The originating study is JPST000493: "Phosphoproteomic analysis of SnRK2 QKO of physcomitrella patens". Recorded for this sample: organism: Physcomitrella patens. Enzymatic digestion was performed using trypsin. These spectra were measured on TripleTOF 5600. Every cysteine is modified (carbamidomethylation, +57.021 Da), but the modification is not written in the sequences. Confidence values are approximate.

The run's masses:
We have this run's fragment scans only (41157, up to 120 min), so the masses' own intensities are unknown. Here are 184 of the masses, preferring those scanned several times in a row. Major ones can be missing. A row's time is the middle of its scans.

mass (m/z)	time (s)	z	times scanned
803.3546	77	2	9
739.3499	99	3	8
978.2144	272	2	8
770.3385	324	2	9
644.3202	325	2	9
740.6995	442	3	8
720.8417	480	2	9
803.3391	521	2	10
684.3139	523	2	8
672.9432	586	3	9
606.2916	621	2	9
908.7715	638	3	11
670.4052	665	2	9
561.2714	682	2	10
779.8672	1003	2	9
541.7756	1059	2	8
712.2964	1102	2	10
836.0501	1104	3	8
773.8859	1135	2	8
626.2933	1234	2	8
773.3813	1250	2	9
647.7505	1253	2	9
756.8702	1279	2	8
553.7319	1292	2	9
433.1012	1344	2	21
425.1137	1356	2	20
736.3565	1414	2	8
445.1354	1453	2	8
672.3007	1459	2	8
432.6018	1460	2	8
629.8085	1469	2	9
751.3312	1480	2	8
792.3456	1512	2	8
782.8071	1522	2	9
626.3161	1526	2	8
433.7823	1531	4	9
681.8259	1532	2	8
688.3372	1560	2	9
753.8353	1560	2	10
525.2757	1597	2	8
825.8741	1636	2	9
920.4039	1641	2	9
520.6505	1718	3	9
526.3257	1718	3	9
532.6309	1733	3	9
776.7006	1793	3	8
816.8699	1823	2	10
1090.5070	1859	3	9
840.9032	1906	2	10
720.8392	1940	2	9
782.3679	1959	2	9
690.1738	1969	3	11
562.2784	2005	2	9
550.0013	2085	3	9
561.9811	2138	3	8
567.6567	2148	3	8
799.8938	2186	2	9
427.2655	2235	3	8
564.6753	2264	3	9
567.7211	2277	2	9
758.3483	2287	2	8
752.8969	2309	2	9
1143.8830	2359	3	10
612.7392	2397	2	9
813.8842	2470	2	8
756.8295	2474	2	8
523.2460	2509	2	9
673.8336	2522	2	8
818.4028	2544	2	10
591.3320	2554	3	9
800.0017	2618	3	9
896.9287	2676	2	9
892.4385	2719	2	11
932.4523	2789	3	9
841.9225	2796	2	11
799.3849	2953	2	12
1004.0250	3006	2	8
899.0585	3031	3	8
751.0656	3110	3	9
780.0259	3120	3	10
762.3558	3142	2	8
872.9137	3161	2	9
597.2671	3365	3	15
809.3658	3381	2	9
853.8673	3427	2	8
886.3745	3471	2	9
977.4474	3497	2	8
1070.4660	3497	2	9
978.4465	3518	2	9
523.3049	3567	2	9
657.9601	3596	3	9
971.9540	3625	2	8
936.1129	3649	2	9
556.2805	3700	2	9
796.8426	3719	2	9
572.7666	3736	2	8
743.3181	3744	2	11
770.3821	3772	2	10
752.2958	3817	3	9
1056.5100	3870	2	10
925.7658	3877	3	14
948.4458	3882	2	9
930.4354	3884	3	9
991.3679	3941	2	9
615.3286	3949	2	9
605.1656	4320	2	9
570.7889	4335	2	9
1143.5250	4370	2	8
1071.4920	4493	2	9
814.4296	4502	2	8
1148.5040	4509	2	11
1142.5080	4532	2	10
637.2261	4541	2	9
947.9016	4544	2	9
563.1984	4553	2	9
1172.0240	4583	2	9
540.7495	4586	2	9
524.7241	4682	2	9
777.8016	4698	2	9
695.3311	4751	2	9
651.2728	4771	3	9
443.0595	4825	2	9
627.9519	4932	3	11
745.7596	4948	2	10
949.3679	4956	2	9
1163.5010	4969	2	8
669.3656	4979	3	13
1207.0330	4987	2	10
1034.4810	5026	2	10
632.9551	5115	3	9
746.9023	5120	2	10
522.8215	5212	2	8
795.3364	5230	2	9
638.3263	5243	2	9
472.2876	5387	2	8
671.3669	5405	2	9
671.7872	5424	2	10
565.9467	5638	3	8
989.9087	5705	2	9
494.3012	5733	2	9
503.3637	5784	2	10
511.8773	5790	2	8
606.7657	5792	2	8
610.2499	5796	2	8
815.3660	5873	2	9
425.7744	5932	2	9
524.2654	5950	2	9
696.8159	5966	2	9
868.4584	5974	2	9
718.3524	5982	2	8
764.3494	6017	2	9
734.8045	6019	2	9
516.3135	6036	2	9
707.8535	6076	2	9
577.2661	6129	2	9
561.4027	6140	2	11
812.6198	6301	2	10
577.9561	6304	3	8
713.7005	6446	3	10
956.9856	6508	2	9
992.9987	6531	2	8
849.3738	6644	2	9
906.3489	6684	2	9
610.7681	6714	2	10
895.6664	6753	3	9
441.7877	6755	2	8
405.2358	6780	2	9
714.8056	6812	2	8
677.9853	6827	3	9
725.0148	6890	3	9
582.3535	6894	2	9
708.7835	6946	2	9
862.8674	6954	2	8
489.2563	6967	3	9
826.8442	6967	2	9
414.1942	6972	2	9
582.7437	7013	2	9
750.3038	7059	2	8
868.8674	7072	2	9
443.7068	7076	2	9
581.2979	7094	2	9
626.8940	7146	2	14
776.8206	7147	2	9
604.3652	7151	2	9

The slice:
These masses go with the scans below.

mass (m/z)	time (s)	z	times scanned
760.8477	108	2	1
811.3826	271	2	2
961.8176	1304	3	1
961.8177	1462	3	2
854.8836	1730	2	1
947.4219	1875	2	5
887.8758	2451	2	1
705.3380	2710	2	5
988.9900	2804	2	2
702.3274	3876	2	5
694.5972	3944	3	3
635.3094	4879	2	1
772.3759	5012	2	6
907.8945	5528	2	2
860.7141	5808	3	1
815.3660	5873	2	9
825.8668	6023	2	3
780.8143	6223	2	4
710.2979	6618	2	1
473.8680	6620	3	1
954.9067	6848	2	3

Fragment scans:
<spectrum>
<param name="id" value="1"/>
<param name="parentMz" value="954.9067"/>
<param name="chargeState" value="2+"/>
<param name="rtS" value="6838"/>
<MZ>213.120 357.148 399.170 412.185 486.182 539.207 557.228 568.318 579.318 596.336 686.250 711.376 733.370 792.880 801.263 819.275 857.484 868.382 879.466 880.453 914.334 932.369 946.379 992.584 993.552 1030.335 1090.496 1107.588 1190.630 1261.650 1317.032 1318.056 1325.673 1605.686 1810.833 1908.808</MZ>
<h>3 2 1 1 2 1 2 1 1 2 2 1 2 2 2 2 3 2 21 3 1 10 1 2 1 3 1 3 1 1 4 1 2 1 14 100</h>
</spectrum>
What each peak is: 412.185: internal PADQ, 486.182: b5-98, 557.228: b6-98, 579.318: y5-17, 711.376: y6, 819.275: b8-98, 879.466: y8, 932.369: b9-98, 946.379: precursor-17^2, 1030.335: b9, 1107.588: y10, 1261.650: y12-64, 1325.673: y12, 1908.808: precursor
Top candidate: T(+79.97)GSEEAM(+15.99)DIPADQALHK
Probability correct: 60%
Alternative assignments: TGS(+79.97)EEAM(+15.99)DIPADQALHK, probability 30%
The peaks do not settle the modification site.

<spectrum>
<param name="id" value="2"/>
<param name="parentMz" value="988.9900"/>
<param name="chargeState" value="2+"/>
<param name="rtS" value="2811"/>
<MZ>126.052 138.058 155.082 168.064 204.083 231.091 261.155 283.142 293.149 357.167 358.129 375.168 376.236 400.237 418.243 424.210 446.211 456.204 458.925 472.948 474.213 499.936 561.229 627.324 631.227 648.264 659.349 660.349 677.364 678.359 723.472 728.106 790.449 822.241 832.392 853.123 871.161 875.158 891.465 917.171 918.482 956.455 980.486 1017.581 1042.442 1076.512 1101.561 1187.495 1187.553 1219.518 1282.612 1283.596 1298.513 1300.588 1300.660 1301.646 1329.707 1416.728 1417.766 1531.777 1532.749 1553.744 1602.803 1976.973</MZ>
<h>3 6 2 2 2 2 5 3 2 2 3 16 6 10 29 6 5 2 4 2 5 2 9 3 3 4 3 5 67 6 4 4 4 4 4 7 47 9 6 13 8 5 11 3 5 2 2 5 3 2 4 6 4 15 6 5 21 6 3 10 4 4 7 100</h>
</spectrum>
What each peak is: 261.155: y2, 375.168: b3, 446.211: b4, 561.229: b5, 631.227: b6-17, 648.264: b6, 677.364: y6, 790.449: y7, 980.486: precursor-17^2, 1017.581: y9, 1042.442: b10-17, 1187.553: b11, 1282.612: b12-18, 1283.596: b12-17, 1329.707: y12, 1416.728: y13, 1531.777: y14, 1553.744: b15, 1602.803: y15, 1976.973: precursor
Top candidate: M(+15.99)NIADSPTNVQLPGVYNK
Probability correct: 99%
Alternative assignments: none

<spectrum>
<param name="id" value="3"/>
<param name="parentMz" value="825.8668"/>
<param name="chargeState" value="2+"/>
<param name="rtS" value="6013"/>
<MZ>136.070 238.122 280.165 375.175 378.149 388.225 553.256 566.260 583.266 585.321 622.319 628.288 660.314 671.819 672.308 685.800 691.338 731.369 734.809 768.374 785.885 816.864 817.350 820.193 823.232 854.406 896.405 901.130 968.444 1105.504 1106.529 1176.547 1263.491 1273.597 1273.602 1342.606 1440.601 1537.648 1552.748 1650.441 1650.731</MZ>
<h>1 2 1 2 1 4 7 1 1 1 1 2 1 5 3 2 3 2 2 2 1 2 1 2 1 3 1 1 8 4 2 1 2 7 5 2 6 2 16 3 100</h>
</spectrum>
What each peak is: 280.165: b3-98, 378.149: b3, 388.225: y3, 553.256: y9^2, 583.266: b11-98^2, 585.321: b6-98, 628.288: y11-18^2, 671.819: y12-98^2, 691.338: y6, 816.864: precursor-18^2, 817.350: precursor-17^2, 854.406: y7, 968.444: y8, 1105.504: y9, 1176.547: y10, 1263.491: b11, 1273.597: y11, 1342.606: y12-98, 1440.601: y12, 1537.648: y13, 1650.731: precursor
Top candidate: IPS(+79.97)PAHNYSTDVNR
Probability correct: 99%
Alternative assignments: none

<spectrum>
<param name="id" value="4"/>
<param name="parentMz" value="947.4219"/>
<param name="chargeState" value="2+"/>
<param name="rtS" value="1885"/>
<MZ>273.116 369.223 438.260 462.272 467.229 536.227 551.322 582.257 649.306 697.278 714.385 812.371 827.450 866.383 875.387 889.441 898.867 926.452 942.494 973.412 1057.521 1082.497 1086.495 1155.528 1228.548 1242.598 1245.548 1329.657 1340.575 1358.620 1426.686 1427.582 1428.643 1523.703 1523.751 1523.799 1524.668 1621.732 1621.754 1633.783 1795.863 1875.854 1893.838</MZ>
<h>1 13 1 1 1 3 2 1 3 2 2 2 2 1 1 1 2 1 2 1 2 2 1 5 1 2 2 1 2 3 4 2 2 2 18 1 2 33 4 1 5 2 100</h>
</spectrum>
What each peak is: 273.116: b3, 369.223: y3, 467.229: b5, 536.227: y4, 551.322: y5-98, 649.306: y5, 714.385: y6-98, 812.371: y6, 866.383: y15-18^2, 875.387: y15^2, 942.494: y8-98, 1057.521: y9-98, 1155.528: y9, 1242.598: y11-98, 1245.548: b12, 1329.657: y12-98, 1340.575: y11, 1358.620: b13, 1426.686: y13-98, 1523.751: y14-98, 1524.668: y13, 1621.732: y14, 1621.754: b16-98, 1893.838: precursor
Top candidate: GSQPPSGQDDLYLS(+79.97)PPR
Probability correct: 99%
Alternative assignments: none

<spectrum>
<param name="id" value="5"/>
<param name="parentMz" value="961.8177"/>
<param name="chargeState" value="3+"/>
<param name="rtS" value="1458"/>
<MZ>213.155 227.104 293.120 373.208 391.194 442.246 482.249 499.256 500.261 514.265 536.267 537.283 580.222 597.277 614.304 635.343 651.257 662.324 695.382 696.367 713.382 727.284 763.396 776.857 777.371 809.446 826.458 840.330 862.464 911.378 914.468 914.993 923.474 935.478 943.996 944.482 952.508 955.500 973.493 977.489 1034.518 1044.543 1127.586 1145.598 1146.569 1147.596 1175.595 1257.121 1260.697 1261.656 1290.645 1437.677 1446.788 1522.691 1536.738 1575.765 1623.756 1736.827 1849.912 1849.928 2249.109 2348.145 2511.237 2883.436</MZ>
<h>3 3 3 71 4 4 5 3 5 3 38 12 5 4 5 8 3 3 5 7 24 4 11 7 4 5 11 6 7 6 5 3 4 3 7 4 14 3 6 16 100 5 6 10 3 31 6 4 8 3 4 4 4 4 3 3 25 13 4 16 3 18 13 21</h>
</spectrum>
What each peak is: 227.104: internal PE, 373.208: y3, 391.194: internal QVY, 536.267: y4, 597.277: b6-17, 614.304: b6, 635.343: y5, 695.382: b7-18, 696.367: b7-17, 713.382: b7, 763.396: y6, 809.446: b8-17, 826.458: b8, 862.464: y7, 955.500: b9-18, 973.493: b9, 977.489: y8, 1034.518: y9, 1044.543: b10, 1127.586: b11-18, 1145.598: b11, 1147.596: y10, 1260.697: y11, 1290.645: b12-18, 1437.677: b13, 1575.765: y14, 1623.756: b15, 1736.827: b16, 1849.928: b17, 2249.109: b21, 2348.145: b22, 2511.237: b23, 2883.436: precursor
Top candidate: VIESANVIM(+15.99)ATYEDALLGDVQVYPEK
Probability correct: 99%
Alternative assignments: none

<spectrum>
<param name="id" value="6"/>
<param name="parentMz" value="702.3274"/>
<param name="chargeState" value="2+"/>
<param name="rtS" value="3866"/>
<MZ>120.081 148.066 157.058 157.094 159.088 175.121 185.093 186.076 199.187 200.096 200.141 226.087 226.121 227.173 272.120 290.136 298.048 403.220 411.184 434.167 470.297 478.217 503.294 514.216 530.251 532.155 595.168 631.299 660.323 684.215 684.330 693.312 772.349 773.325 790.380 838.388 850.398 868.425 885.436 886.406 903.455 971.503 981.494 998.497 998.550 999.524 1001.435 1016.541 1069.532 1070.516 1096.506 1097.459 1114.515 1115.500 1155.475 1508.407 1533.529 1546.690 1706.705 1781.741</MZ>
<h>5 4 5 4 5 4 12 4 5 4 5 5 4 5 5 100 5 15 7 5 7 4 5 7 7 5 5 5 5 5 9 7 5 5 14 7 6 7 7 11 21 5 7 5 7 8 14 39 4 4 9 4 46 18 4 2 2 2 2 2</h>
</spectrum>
What each peak is: 185.093: internal PS, 227.173: b2, 272.120: y3-18, 290.136: y3, 403.220: y4, 470.297: b5, 693.312: precursor-18^2, 903.455: b9-98, 1001.435: b9, 1016.541: b10-98, 1096.506: b10-18, 1114.515: b10
Top candidate: LLGSVS(+79.97)SNYLPSS
Probability correct: 50%
Alternative assignments: LLGSVSS(+79.97)NYLPSS, probability 35%
The peaks do not settle the modification site.

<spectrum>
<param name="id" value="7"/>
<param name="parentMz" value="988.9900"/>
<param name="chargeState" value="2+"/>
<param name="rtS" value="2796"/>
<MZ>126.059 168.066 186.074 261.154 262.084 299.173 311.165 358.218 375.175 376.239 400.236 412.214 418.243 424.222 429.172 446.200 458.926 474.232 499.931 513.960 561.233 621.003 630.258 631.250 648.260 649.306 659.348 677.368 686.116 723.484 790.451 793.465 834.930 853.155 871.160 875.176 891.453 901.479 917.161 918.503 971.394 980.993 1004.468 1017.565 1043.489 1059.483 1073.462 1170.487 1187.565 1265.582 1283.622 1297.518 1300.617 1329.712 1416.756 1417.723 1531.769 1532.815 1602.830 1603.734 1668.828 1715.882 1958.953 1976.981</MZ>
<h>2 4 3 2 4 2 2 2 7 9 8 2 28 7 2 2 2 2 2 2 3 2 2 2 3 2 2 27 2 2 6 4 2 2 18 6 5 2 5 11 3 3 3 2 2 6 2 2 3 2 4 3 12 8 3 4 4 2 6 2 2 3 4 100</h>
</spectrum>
The same precursor as scan 2 and at about the same time. The peaks in common include scan 2's y2, y6, y7, y9, y12, y13, y14 and y15.
What each peak is: 261.154: y2, 262.084: b2, 299.173: internal NIA, 375.175: b3, 424.222: y3, 429.172: b4-17, 446.200: b4, 561.233: b5, 630.258: b6-18, 631.250: b6-17, 648.260: b6, 677.368: y6, 790.451: y7, 901.479: y8-17, 918.503: y8, 1017.565: y9, 1059.483: b10, 1170.487: b11-17, 1300.617: b12, 1329.712: y12, 1416.756: y13, 1531.769: y14, 1602.830: y15, 1715.882: y16, 1976.981: precursor
Top candidate: M(+15.99)NIADSPTNVQLPGVYNK
Probability correct: 99%
Alternative assignments: none

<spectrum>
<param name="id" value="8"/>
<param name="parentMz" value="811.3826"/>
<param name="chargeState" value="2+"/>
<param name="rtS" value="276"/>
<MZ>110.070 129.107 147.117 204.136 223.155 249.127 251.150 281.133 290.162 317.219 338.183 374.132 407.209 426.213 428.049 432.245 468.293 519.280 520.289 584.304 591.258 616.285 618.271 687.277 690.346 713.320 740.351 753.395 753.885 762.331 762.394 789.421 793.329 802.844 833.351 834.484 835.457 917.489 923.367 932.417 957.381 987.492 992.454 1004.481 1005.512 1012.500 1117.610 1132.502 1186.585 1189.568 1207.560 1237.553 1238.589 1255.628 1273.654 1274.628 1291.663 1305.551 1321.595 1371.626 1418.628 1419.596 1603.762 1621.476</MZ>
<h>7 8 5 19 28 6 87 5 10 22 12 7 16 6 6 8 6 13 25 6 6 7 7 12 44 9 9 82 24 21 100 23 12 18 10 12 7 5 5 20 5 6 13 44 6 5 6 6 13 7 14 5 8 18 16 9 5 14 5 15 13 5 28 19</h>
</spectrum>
What each peak is: 110.070: imm H, 204.136: y2, 223.155: a2, 251.150: b2, 317.219: y3, 338.183: b3, 374.132: internal GNSD, 407.209: b4-98, 432.245: y4, 519.280: y5, 520.289: b5-98, 616.285: y6-17, 618.271: b5, 687.277: b6-18, 690.346: y7, 762.394: precursor-98^2, 789.421: y8, 833.351: b7, 932.417: b8, 987.492: y10-17, 1004.481: y10, 1005.512: b10-98, 1186.585: y12-98, 1207.560: b12-98, 1273.654: y13-98, 1305.551: b12, 1371.626: y13, 1418.628: b13
Top candidate: HLSS(+79.97)LSQVGNSDIGK
Probability correct: 85%
Alternative assignments: HLSSLS(+79.97)QVGNSDIGK, probability 5%
The peaks do not settle the modification site.

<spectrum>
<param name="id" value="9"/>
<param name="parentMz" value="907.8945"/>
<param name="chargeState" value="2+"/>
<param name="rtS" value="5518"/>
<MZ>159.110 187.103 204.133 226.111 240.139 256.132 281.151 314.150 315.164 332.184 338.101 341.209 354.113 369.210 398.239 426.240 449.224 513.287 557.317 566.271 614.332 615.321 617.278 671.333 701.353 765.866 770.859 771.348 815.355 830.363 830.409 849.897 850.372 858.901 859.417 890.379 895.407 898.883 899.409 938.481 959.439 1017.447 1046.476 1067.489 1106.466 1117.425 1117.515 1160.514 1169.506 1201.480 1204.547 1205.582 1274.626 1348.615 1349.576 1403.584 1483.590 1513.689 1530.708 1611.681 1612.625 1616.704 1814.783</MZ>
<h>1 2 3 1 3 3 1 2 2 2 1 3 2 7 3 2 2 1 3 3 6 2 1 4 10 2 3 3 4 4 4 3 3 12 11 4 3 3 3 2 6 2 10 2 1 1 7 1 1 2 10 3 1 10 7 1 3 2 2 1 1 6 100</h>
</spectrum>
What each peak is: 159.110: a2, 204.133: y2, 256.132: b3-98, 315.164: y3-17, 369.210: b4-98, 426.240: b5-98, 614.332: y6, 671.333: b8-98, 701.353: y7, 765.866: y16-98^2, 830.409: y8, 858.901: precursor-98^2, 898.883: precursor-18^2, 959.439: y9, 1046.476: y10, 1117.515: y11, 1160.514: b13-98, 1201.480: b12, 1204.547: y12, 1348.615: y14, 1483.590: b15, 1513.689: b16-98, 1530.708: y16-98, 1611.681: b16, 1814.783: precursor
Top candidate: SVS(+79.97)LGSSASEESGPQQGK
Probability correct: 75%
Alternative assignments: S(+79.97)VSLGSSASEESGPQQGK, probability 20%
The peaks do not settle the modification site.

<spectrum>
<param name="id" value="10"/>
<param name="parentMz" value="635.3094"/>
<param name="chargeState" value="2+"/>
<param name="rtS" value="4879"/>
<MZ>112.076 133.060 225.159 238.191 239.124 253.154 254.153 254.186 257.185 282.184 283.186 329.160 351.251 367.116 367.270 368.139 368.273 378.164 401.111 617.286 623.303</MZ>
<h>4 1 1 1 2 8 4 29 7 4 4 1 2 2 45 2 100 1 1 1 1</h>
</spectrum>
What each peak is: 133.060: y1, 623.303: y5
Top candidate: GTNFNIVYDIN
Probability correct: 60%
Alternative assignments: none

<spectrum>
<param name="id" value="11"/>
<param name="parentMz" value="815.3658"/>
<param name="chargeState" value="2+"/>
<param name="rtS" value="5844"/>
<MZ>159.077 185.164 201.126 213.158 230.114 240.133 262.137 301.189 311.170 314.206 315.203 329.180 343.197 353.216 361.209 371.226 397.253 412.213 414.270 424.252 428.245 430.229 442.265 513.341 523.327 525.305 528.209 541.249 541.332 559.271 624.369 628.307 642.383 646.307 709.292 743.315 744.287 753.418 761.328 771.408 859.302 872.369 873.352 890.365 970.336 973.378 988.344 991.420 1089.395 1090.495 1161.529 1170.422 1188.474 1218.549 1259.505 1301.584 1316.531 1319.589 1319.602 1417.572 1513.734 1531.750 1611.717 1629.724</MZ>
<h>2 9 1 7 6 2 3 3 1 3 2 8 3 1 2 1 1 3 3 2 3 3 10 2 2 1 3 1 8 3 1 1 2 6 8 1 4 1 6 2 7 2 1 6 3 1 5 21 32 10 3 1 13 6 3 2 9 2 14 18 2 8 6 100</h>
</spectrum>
What each peak is: 159.077: internal TG, 185.164: a2, 213.158: b2, 230.114: internal TGA, 262.137: y2, 314.206: b3, 329.180: internal VTGA, 343.197: y3-18, 353.216: b4-18, 361.209: y3, 371.226: b4, 414.270: a5, 424.252: b5-18, 430.229: y4-98, 442.265: b5, 513.341: a6, 523.327: b6-18, 528.209: y4, 541.332: b6, 559.271: y5-98, 624.369: b7-18, 642.383: b7, 646.307: y6-98, 709.292: y13^2, 744.287: y6, 753.418: b8-18, 761.328: y7-98, 859.302: y7, 890.365: y8-98, 970.336: y8-18, 988.344: y8, 991.420: y9-98, 1089.395: y9, 1090.495: y10-98, 1161.529: y11-98, 1188.474: y10, 1218.549: y12-98, 1259.505: y11, 1316.531: y12, 1319.602: y13-98, 1417.572: y13, 1629.724: precursor
Top candidate: IVTGAVTEDSES(+79.97)VDK
Probability correct: 98%
Alternative assignments: none

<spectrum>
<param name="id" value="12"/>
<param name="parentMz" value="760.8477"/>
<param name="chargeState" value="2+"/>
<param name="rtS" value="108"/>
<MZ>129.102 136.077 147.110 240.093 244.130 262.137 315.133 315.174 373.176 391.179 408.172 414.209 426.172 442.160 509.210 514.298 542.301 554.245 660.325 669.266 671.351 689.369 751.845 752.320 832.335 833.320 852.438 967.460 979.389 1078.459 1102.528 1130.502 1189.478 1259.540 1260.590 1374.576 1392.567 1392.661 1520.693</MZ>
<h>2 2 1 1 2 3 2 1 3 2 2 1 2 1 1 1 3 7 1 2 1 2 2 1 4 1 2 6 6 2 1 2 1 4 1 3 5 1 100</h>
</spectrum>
What each peak is: 129.102: y1-18, 136.077: imm Y, 147.110: y1, 244.130: y2-18, 262.137: y2, 373.176: y3-18, 391.179: y3, 442.160: internal YDY, 542.301: b5, 554.245: y4, 669.266: y5, 671.351: b6-18, 689.369: b6, 751.845: precursor-18^2, 752.320: precursor-17^2, 832.335: y6, 852.438: b7, 967.460: b8, 979.389: y7, 1078.459: y8, 1130.502: b9, 1189.478: y9-17, 1259.540: b10, 1374.576: b11, 1392.567: y11
Top candidate: KGEQVFYDYEDK
Probability correct: 99%
Alternative assignments: none

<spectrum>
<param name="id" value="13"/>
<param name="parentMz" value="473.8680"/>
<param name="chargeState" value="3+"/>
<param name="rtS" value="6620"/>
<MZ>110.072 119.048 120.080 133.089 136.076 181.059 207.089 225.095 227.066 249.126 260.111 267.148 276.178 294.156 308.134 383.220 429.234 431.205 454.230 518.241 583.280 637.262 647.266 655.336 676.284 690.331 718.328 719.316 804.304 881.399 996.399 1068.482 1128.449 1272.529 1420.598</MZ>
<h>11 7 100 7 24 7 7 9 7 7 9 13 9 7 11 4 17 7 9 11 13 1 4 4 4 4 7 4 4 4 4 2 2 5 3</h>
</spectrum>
What each peak is: 110.072: imm H, 120.080: imm F, 136.076: imm Y, 267.148: a2, 431.205: y3, 518.241: y4, 718.328: y6, 881.399: y7, 996.399: y8, 1272.529: y10
Top candidate: FFEDYAESHM(+15.99)K
Probability correct: 99%
Alternative assignments: none

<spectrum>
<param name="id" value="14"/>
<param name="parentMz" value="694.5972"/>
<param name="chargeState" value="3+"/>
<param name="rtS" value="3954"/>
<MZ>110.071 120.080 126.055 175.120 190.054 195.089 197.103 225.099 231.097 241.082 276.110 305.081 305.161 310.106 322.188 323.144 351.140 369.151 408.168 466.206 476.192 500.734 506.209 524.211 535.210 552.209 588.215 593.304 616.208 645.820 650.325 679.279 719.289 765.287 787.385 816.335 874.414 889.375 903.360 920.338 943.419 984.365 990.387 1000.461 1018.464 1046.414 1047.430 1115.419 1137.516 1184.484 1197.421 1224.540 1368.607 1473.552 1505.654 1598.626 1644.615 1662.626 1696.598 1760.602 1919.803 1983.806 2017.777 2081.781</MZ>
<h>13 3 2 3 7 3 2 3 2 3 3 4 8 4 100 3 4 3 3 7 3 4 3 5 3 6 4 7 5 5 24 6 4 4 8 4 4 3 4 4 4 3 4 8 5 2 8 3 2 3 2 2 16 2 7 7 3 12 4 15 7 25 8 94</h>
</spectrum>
What each peak is: 110.071: imm H, 120.080: imm F, 175.120: y1, 190.054: b1, 195.089: internal HG, 197.103: internal SH-28, 225.099: internal SH, 241.082: b2-64, 305.081: b2, 305.161: y2-17, 322.188: y2, 369.151: internal SSHG, 500.734: y10-98^2, 552.209: b5-64, 593.304: y5, 616.208: b5, 650.325: y6, 787.385: y7, 874.414: y8, 984.365: b9, 1000.461: y10-98, 1137.516: y11-98, 1197.421: b12-98, 1224.540: y12-98, 1368.607: y14-98, 1505.654: y15-98, 1662.626: b17-98, 1696.598: b17-64, 1760.602: b17, 2081.781: precursor
Top candidate: (+42.01)-M(+15.99)DSSHGSSHGS(+79.97)SHGGVDFR
Probability correct: 90%
Alternative assignments: none

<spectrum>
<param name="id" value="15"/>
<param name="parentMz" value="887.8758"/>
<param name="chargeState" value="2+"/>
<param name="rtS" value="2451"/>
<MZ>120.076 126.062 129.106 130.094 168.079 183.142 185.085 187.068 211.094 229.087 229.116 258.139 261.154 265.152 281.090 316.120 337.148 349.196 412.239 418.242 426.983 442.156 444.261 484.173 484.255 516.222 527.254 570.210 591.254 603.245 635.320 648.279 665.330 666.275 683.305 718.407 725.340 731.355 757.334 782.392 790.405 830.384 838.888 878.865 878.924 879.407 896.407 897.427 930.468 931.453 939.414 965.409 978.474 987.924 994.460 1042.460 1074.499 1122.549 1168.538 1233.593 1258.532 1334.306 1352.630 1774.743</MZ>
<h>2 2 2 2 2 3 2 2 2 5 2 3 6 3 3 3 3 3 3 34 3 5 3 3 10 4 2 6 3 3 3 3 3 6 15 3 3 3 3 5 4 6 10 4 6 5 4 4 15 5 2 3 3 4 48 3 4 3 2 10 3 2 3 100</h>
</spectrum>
What each peak is: 261.154: y2, 316.120: b4, 484.173: b6-17, 635.320: y5, 683.305: b8-98, 782.392: y6, 838.888: precursor-98^2, 878.865: precursor-18^2, 879.407: y7-18, 897.427: y7, 930.468: y8-64, 994.460: y8, 1042.460: b11-98, 1233.593: y11-98, 1774.743: precursor
Top candidate: NGGSQGS(+79.97)IPDFM(+15.99)NLNK
Probability correct: 90%
Alternative assignments: none

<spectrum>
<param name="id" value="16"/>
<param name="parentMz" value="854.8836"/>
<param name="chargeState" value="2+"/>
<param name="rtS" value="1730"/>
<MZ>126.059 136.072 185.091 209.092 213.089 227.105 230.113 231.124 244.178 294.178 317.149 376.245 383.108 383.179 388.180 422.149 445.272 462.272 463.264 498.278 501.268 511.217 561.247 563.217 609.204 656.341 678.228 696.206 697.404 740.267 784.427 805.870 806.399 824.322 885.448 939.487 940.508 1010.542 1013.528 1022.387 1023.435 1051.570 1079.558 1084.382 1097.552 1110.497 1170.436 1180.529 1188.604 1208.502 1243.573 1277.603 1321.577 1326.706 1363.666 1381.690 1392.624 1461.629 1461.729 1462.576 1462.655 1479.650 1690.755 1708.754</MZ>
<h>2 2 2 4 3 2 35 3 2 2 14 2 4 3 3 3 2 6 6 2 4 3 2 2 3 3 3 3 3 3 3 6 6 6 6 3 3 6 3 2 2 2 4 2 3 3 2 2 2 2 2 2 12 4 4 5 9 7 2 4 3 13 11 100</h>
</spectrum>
What each peak is: 213.089: y2-17, 230.113: y2, 317.149: y3, 388.180: y4, 498.278: y9-18^2, 501.268: y5, 511.217: b5-98, 656.341: internal PTWLAS, 824.322: b7, 885.448: y8, 1013.528: y9, 1208.502: b10, 1321.577: b11, 1381.690: b13-98, 1392.624: b12, 1461.629: b13-18, 1479.650: b13, 1708.754: precursor
Top candidate: SQS(+79.97)PESKPTWLASPN
Probability correct: 50%
Alternative assignments: SQSPES(+79.97)KPTWLASPN, probability 35%; S(+79.97)QSPESKPTWLASPN, probability 15%
The peaks do not settle the modification site.

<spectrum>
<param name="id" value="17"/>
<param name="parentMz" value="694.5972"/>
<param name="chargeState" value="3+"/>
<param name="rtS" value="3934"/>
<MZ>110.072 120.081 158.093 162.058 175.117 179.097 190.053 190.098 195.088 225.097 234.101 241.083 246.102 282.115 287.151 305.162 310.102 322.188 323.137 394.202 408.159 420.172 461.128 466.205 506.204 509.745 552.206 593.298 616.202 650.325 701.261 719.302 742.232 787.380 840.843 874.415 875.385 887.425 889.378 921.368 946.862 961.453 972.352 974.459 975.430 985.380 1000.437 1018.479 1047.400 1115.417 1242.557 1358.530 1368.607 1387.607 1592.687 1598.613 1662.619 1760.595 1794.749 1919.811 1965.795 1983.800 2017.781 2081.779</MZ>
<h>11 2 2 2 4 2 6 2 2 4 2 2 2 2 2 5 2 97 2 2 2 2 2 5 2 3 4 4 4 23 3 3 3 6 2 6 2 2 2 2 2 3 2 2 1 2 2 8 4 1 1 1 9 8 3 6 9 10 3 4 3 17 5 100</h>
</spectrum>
The same precursor as scan 14 and at about the same time. A modification may sit on another residue here, which would move the fragments between the two sites. Recurring here: that scan's b5, b17, y1, y2, y5, y6, y7 and y8.
What each peak is: 110.072: imm H, 120.081: imm F, 158.093: y1-17, 162.058: a1, 175.117: y1, 190.053: b1, 195.088: internal HG, 225.097: internal SH, 241.083: b2-64, 305.162: y2-17, 322.188: y2, 394.202: y7^2, 461.128: b4-18, 509.745: y10^2, 552.206: b5-64, 593.298: y5, 616.202: b5, 650.325: y6, 742.232: b7-98, 787.380: y7, 874.415: y8, 946.862: y18^2, 961.453: y9, 1018.479: y10, 1242.557: y12, 1368.607: y14-98, 1592.687: y16-98, 1662.619: b17-98, 1760.595: b17, 1794.749: y18-98, 2081.779: precursor
Top candidate: (+42.01)-M(+15.99)DSSHGS(+79.97)SHGSSHGGVDFR
Probability correct: 80%
Alternative assignments: (+42.01)-M(+15.99)DSSHGSS(+79.97)HGSSHGGVDFR, probability 5%
The peaks do not settle the modification site.

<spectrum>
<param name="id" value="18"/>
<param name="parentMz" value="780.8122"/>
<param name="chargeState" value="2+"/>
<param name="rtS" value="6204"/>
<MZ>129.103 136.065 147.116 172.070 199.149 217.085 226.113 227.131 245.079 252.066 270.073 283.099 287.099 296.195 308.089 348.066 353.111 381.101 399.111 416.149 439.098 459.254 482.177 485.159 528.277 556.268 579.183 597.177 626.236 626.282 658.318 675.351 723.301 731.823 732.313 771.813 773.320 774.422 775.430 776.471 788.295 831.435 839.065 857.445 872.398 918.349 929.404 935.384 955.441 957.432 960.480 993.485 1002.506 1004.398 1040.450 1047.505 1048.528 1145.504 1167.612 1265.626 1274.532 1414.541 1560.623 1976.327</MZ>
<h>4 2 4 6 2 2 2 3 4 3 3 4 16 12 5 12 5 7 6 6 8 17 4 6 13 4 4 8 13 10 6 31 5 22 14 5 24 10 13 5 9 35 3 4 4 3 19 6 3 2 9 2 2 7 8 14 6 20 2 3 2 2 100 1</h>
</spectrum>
What each peak is: 129.103: y1-18, 172.070: b2, 245.079: internal DE, 270.073: b3-17, 287.099: b3, 399.111: b4-17, 416.149: b4, 459.254: y4, 485.159: b5-18, 528.277: y5-98, 675.351: y6-98, 731.823: precursor-98^2, 771.813: precursor-18^2, 773.320: y6, 774.422: y7-98, 788.295: b8, 831.435: y8-98, 872.398: y7, 918.349: b9-17, 929.404: y8, 935.384: b9, 960.480: y9-98, 1004.398: b10-98, 1040.450: y9-18, 1047.505: y10-98, 1145.504: y10, 1274.532: y11, 1414.541: b13, 1560.623: precursor
Top candidate: GNDESEGVFS(+79.97)PNTK
Probability correct: 99%
Alternative assignments: none

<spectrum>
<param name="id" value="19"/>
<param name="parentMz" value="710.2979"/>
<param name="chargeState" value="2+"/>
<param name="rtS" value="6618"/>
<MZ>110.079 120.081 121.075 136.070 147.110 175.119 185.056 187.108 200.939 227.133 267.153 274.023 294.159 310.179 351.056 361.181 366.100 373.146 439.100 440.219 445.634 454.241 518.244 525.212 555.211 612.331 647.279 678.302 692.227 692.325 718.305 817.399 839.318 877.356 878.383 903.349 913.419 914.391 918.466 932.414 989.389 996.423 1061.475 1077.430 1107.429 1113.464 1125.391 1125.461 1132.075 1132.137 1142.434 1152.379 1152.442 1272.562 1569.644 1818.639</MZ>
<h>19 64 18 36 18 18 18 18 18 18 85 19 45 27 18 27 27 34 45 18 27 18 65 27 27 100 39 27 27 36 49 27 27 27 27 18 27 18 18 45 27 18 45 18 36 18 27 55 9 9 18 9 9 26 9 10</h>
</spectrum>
What each peak is: 120.081: imm F, 147.110: y1, 267.153: a2, 454.241: y4-64, 518.244: y4, 555.211: internal FEDY, 647.279: y5, 678.302: precursor-64^2, 718.305: y6, 932.414: y8-64, 989.389: b8, 996.423: y8, 1107.429: y9-18, 1125.461: y9
Top candidate: FFEDYAESHM(+15.99)K
Probability correct: 99%
Alternative assignments: none

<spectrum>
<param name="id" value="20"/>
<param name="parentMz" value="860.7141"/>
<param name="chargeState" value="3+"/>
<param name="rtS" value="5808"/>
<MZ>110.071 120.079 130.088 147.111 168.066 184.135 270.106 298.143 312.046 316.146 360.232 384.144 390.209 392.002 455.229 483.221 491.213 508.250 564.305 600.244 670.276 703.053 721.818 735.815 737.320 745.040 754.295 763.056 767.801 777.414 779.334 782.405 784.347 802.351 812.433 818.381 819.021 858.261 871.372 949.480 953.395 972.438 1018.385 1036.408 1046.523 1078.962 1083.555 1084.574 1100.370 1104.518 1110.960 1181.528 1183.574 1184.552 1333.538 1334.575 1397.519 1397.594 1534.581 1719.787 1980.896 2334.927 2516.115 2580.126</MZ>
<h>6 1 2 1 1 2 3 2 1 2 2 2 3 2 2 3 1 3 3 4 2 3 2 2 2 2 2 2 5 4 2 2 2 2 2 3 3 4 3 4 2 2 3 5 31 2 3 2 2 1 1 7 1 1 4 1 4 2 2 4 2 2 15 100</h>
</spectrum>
What each peak is: 110.071: imm H, 120.079: imm F, 130.088: y1-17, 147.111: y1, 270.106: internal PGD, 298.143: b3-18, 316.146: b3, 564.305: y5, 600.244: b5, 767.801: b13^2, 777.414: y7, 949.480: y9, 953.395: b8, 1036.408: b9-64, 1046.523: y10, 1110.960: b20^2, 1183.574: y11, 1333.538: b12-64, 1397.519: b12, 1534.581: b13, 1980.896: y18, 2334.927: b21
Top candidate: SVEM(+15.99)HHESM(+15.99)PEAHPGDNVGFNVK
Probability correct: 99%
Alternative assignments: none

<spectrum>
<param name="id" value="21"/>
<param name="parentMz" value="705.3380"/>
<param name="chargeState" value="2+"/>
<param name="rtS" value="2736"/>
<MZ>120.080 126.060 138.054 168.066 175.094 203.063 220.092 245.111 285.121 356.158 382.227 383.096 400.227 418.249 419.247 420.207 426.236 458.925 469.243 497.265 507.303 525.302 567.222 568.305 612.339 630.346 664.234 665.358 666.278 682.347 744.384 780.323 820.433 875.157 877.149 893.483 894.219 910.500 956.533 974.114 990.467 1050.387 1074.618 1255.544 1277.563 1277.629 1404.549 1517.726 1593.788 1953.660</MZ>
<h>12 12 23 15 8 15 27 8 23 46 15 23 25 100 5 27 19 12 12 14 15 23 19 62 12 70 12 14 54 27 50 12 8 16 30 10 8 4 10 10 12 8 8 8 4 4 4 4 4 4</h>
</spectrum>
What each peak is: 203.063: y2-17, 220.092: y2, 285.121: b3-98, 356.158: b4-98, 383.096: b3, 420.207: y4, 426.236: internal NPIT, 469.243: b5-98, 567.222: b5, 568.305: b6-98, 612.339: y6-18, 630.346: y6, 666.278: b6, 682.347: b7-98, 744.384: y7, 780.323: b7, 956.533: y9, 990.467: b9, 1277.629: b12
Top candidate: S(+79.97)SQALVNPITVSN
Probability correct: 55%
Alternative assignments: SS(+79.97)QALVNPITVSN, probability 40%
The peaks do not settle the modification site.

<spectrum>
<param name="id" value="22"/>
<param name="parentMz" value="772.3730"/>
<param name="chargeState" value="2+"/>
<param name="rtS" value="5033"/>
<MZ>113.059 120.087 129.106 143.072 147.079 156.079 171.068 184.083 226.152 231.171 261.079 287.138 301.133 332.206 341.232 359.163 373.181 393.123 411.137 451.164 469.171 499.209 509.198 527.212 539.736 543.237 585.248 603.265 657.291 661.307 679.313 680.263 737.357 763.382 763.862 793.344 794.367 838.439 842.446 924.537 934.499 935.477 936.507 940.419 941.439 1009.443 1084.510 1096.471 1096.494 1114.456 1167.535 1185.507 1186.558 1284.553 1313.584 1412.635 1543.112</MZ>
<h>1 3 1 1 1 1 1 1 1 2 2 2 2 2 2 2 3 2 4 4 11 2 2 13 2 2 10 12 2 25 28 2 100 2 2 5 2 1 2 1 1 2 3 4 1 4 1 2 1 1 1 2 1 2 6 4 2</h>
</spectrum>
What each peak is: 226.152: b2, 231.171: y2, 657.291: b12^2, 680.263: b6, 763.382: precursor-18^2, 763.862: precursor-17^2, 793.344: b7, 842.446: b8-98, 940.419: b8, 1009.443: b9-18, 1096.471: b10-18, 1185.507: b11, 1313.584: b12, 1412.635: b13
Top candidate: KPS(+79.97)TGELFSSAQVL
Probability correct: 55%
Alternative assignments: KPST(+79.97)GELFSSAQVL, probability 25%
The peaks do not settle the modification site.

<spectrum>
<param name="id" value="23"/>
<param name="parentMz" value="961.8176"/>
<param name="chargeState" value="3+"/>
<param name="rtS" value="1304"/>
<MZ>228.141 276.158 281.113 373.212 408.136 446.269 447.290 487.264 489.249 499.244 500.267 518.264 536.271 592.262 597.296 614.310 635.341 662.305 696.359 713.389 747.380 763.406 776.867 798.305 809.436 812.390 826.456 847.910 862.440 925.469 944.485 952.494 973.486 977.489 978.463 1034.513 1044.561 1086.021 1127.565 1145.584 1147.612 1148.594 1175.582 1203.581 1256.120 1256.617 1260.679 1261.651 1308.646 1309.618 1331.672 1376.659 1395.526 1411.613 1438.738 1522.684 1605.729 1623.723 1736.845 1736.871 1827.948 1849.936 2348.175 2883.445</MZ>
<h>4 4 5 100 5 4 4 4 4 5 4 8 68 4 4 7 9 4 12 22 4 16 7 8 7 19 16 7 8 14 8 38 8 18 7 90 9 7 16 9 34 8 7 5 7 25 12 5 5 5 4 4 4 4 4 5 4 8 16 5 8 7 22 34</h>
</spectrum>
Same precursor as scan 5, but 3 min earlier. Recurring here: scan 5's y3, y4, y5, y6, y8, y9, y10 and y11.
What each peak is: 276.158: y2, 373.212: y3, 489.249: y8^2, 500.267: b5, 518.264: y4-18, 536.271: y4, 597.296: b6-17, 614.310: b6, 635.341: y5, 696.359: b7-17, 713.389: b7, 763.406: y6, 809.436: b8-17, 826.456: b8, 973.486: b9, 977.489: y8, 1034.513: y9, 1086.021: y19^2, 1127.565: b11-18, 1145.584: b11, 1147.612: y10, 1260.679: y11, 1308.646: b12, 1605.729: b15-18, 1736.845: b16, 1849.936: b17, 2348.175: b22, 2883.445: precursor
Top candidate: VIESANVIM(+15.99)ATYEDALLGDVQVYPEK
Probability correct: 99%
Alternative assignments: none

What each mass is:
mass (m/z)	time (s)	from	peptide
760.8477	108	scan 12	KGEQVFYDYEDK
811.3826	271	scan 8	HLSS(+79.97)LSQVGNSDIGK (site uncertain)
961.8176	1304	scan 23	VIESANVIM(+15.99)ATYEDALLGDVQVYPEK
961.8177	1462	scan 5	VIESANVIM(+15.99)ATYEDALLGDVQVYPEK
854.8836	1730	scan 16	SQS(+79.97)PESKPTWLASPN (site uncertain)
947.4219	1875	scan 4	GSQPPSGQDDLYLS(+79.97)PPR
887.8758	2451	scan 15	NGGSQGS(+79.97)IPDFM(+15.99)NLNK
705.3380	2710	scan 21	S(+79.97)SQALVNPITVSN (site uncertain)
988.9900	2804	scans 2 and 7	M(+15.99)NIADSPTNVQLPGVYNK
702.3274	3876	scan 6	LLGSVS(+79.97)SNYLPSS (site uncertain)
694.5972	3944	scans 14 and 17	(+42.01)-M(+15.99)DSSHGSSHGS(+79.97)SHGGVDFR
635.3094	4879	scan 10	GTNFNIVYDIN (uncertain)
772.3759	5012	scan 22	KPS(+79.97)TGELFSSAQVL (site uncertain)
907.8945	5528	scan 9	SVS(+79.97)LGSSASEESGPQQGK (site uncertain)
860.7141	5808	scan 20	SVEM(+15.99)HHESM(+15.99)PEAHPGDNVGFNVK
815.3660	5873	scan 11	IVTGAVTEDSES(+79.97)VDK
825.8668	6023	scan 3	IPS(+79.97)PAHNYSTDVNR
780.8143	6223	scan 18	GNDESEGVFS(+79.97)PNTK
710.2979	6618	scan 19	FFEDYAESHM(+15.99)K
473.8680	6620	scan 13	FFEDYAESHM(+15.99)K
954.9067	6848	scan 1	T(+79.97)GSEEAM(+15.99)DIPADQALHK (site uncertain)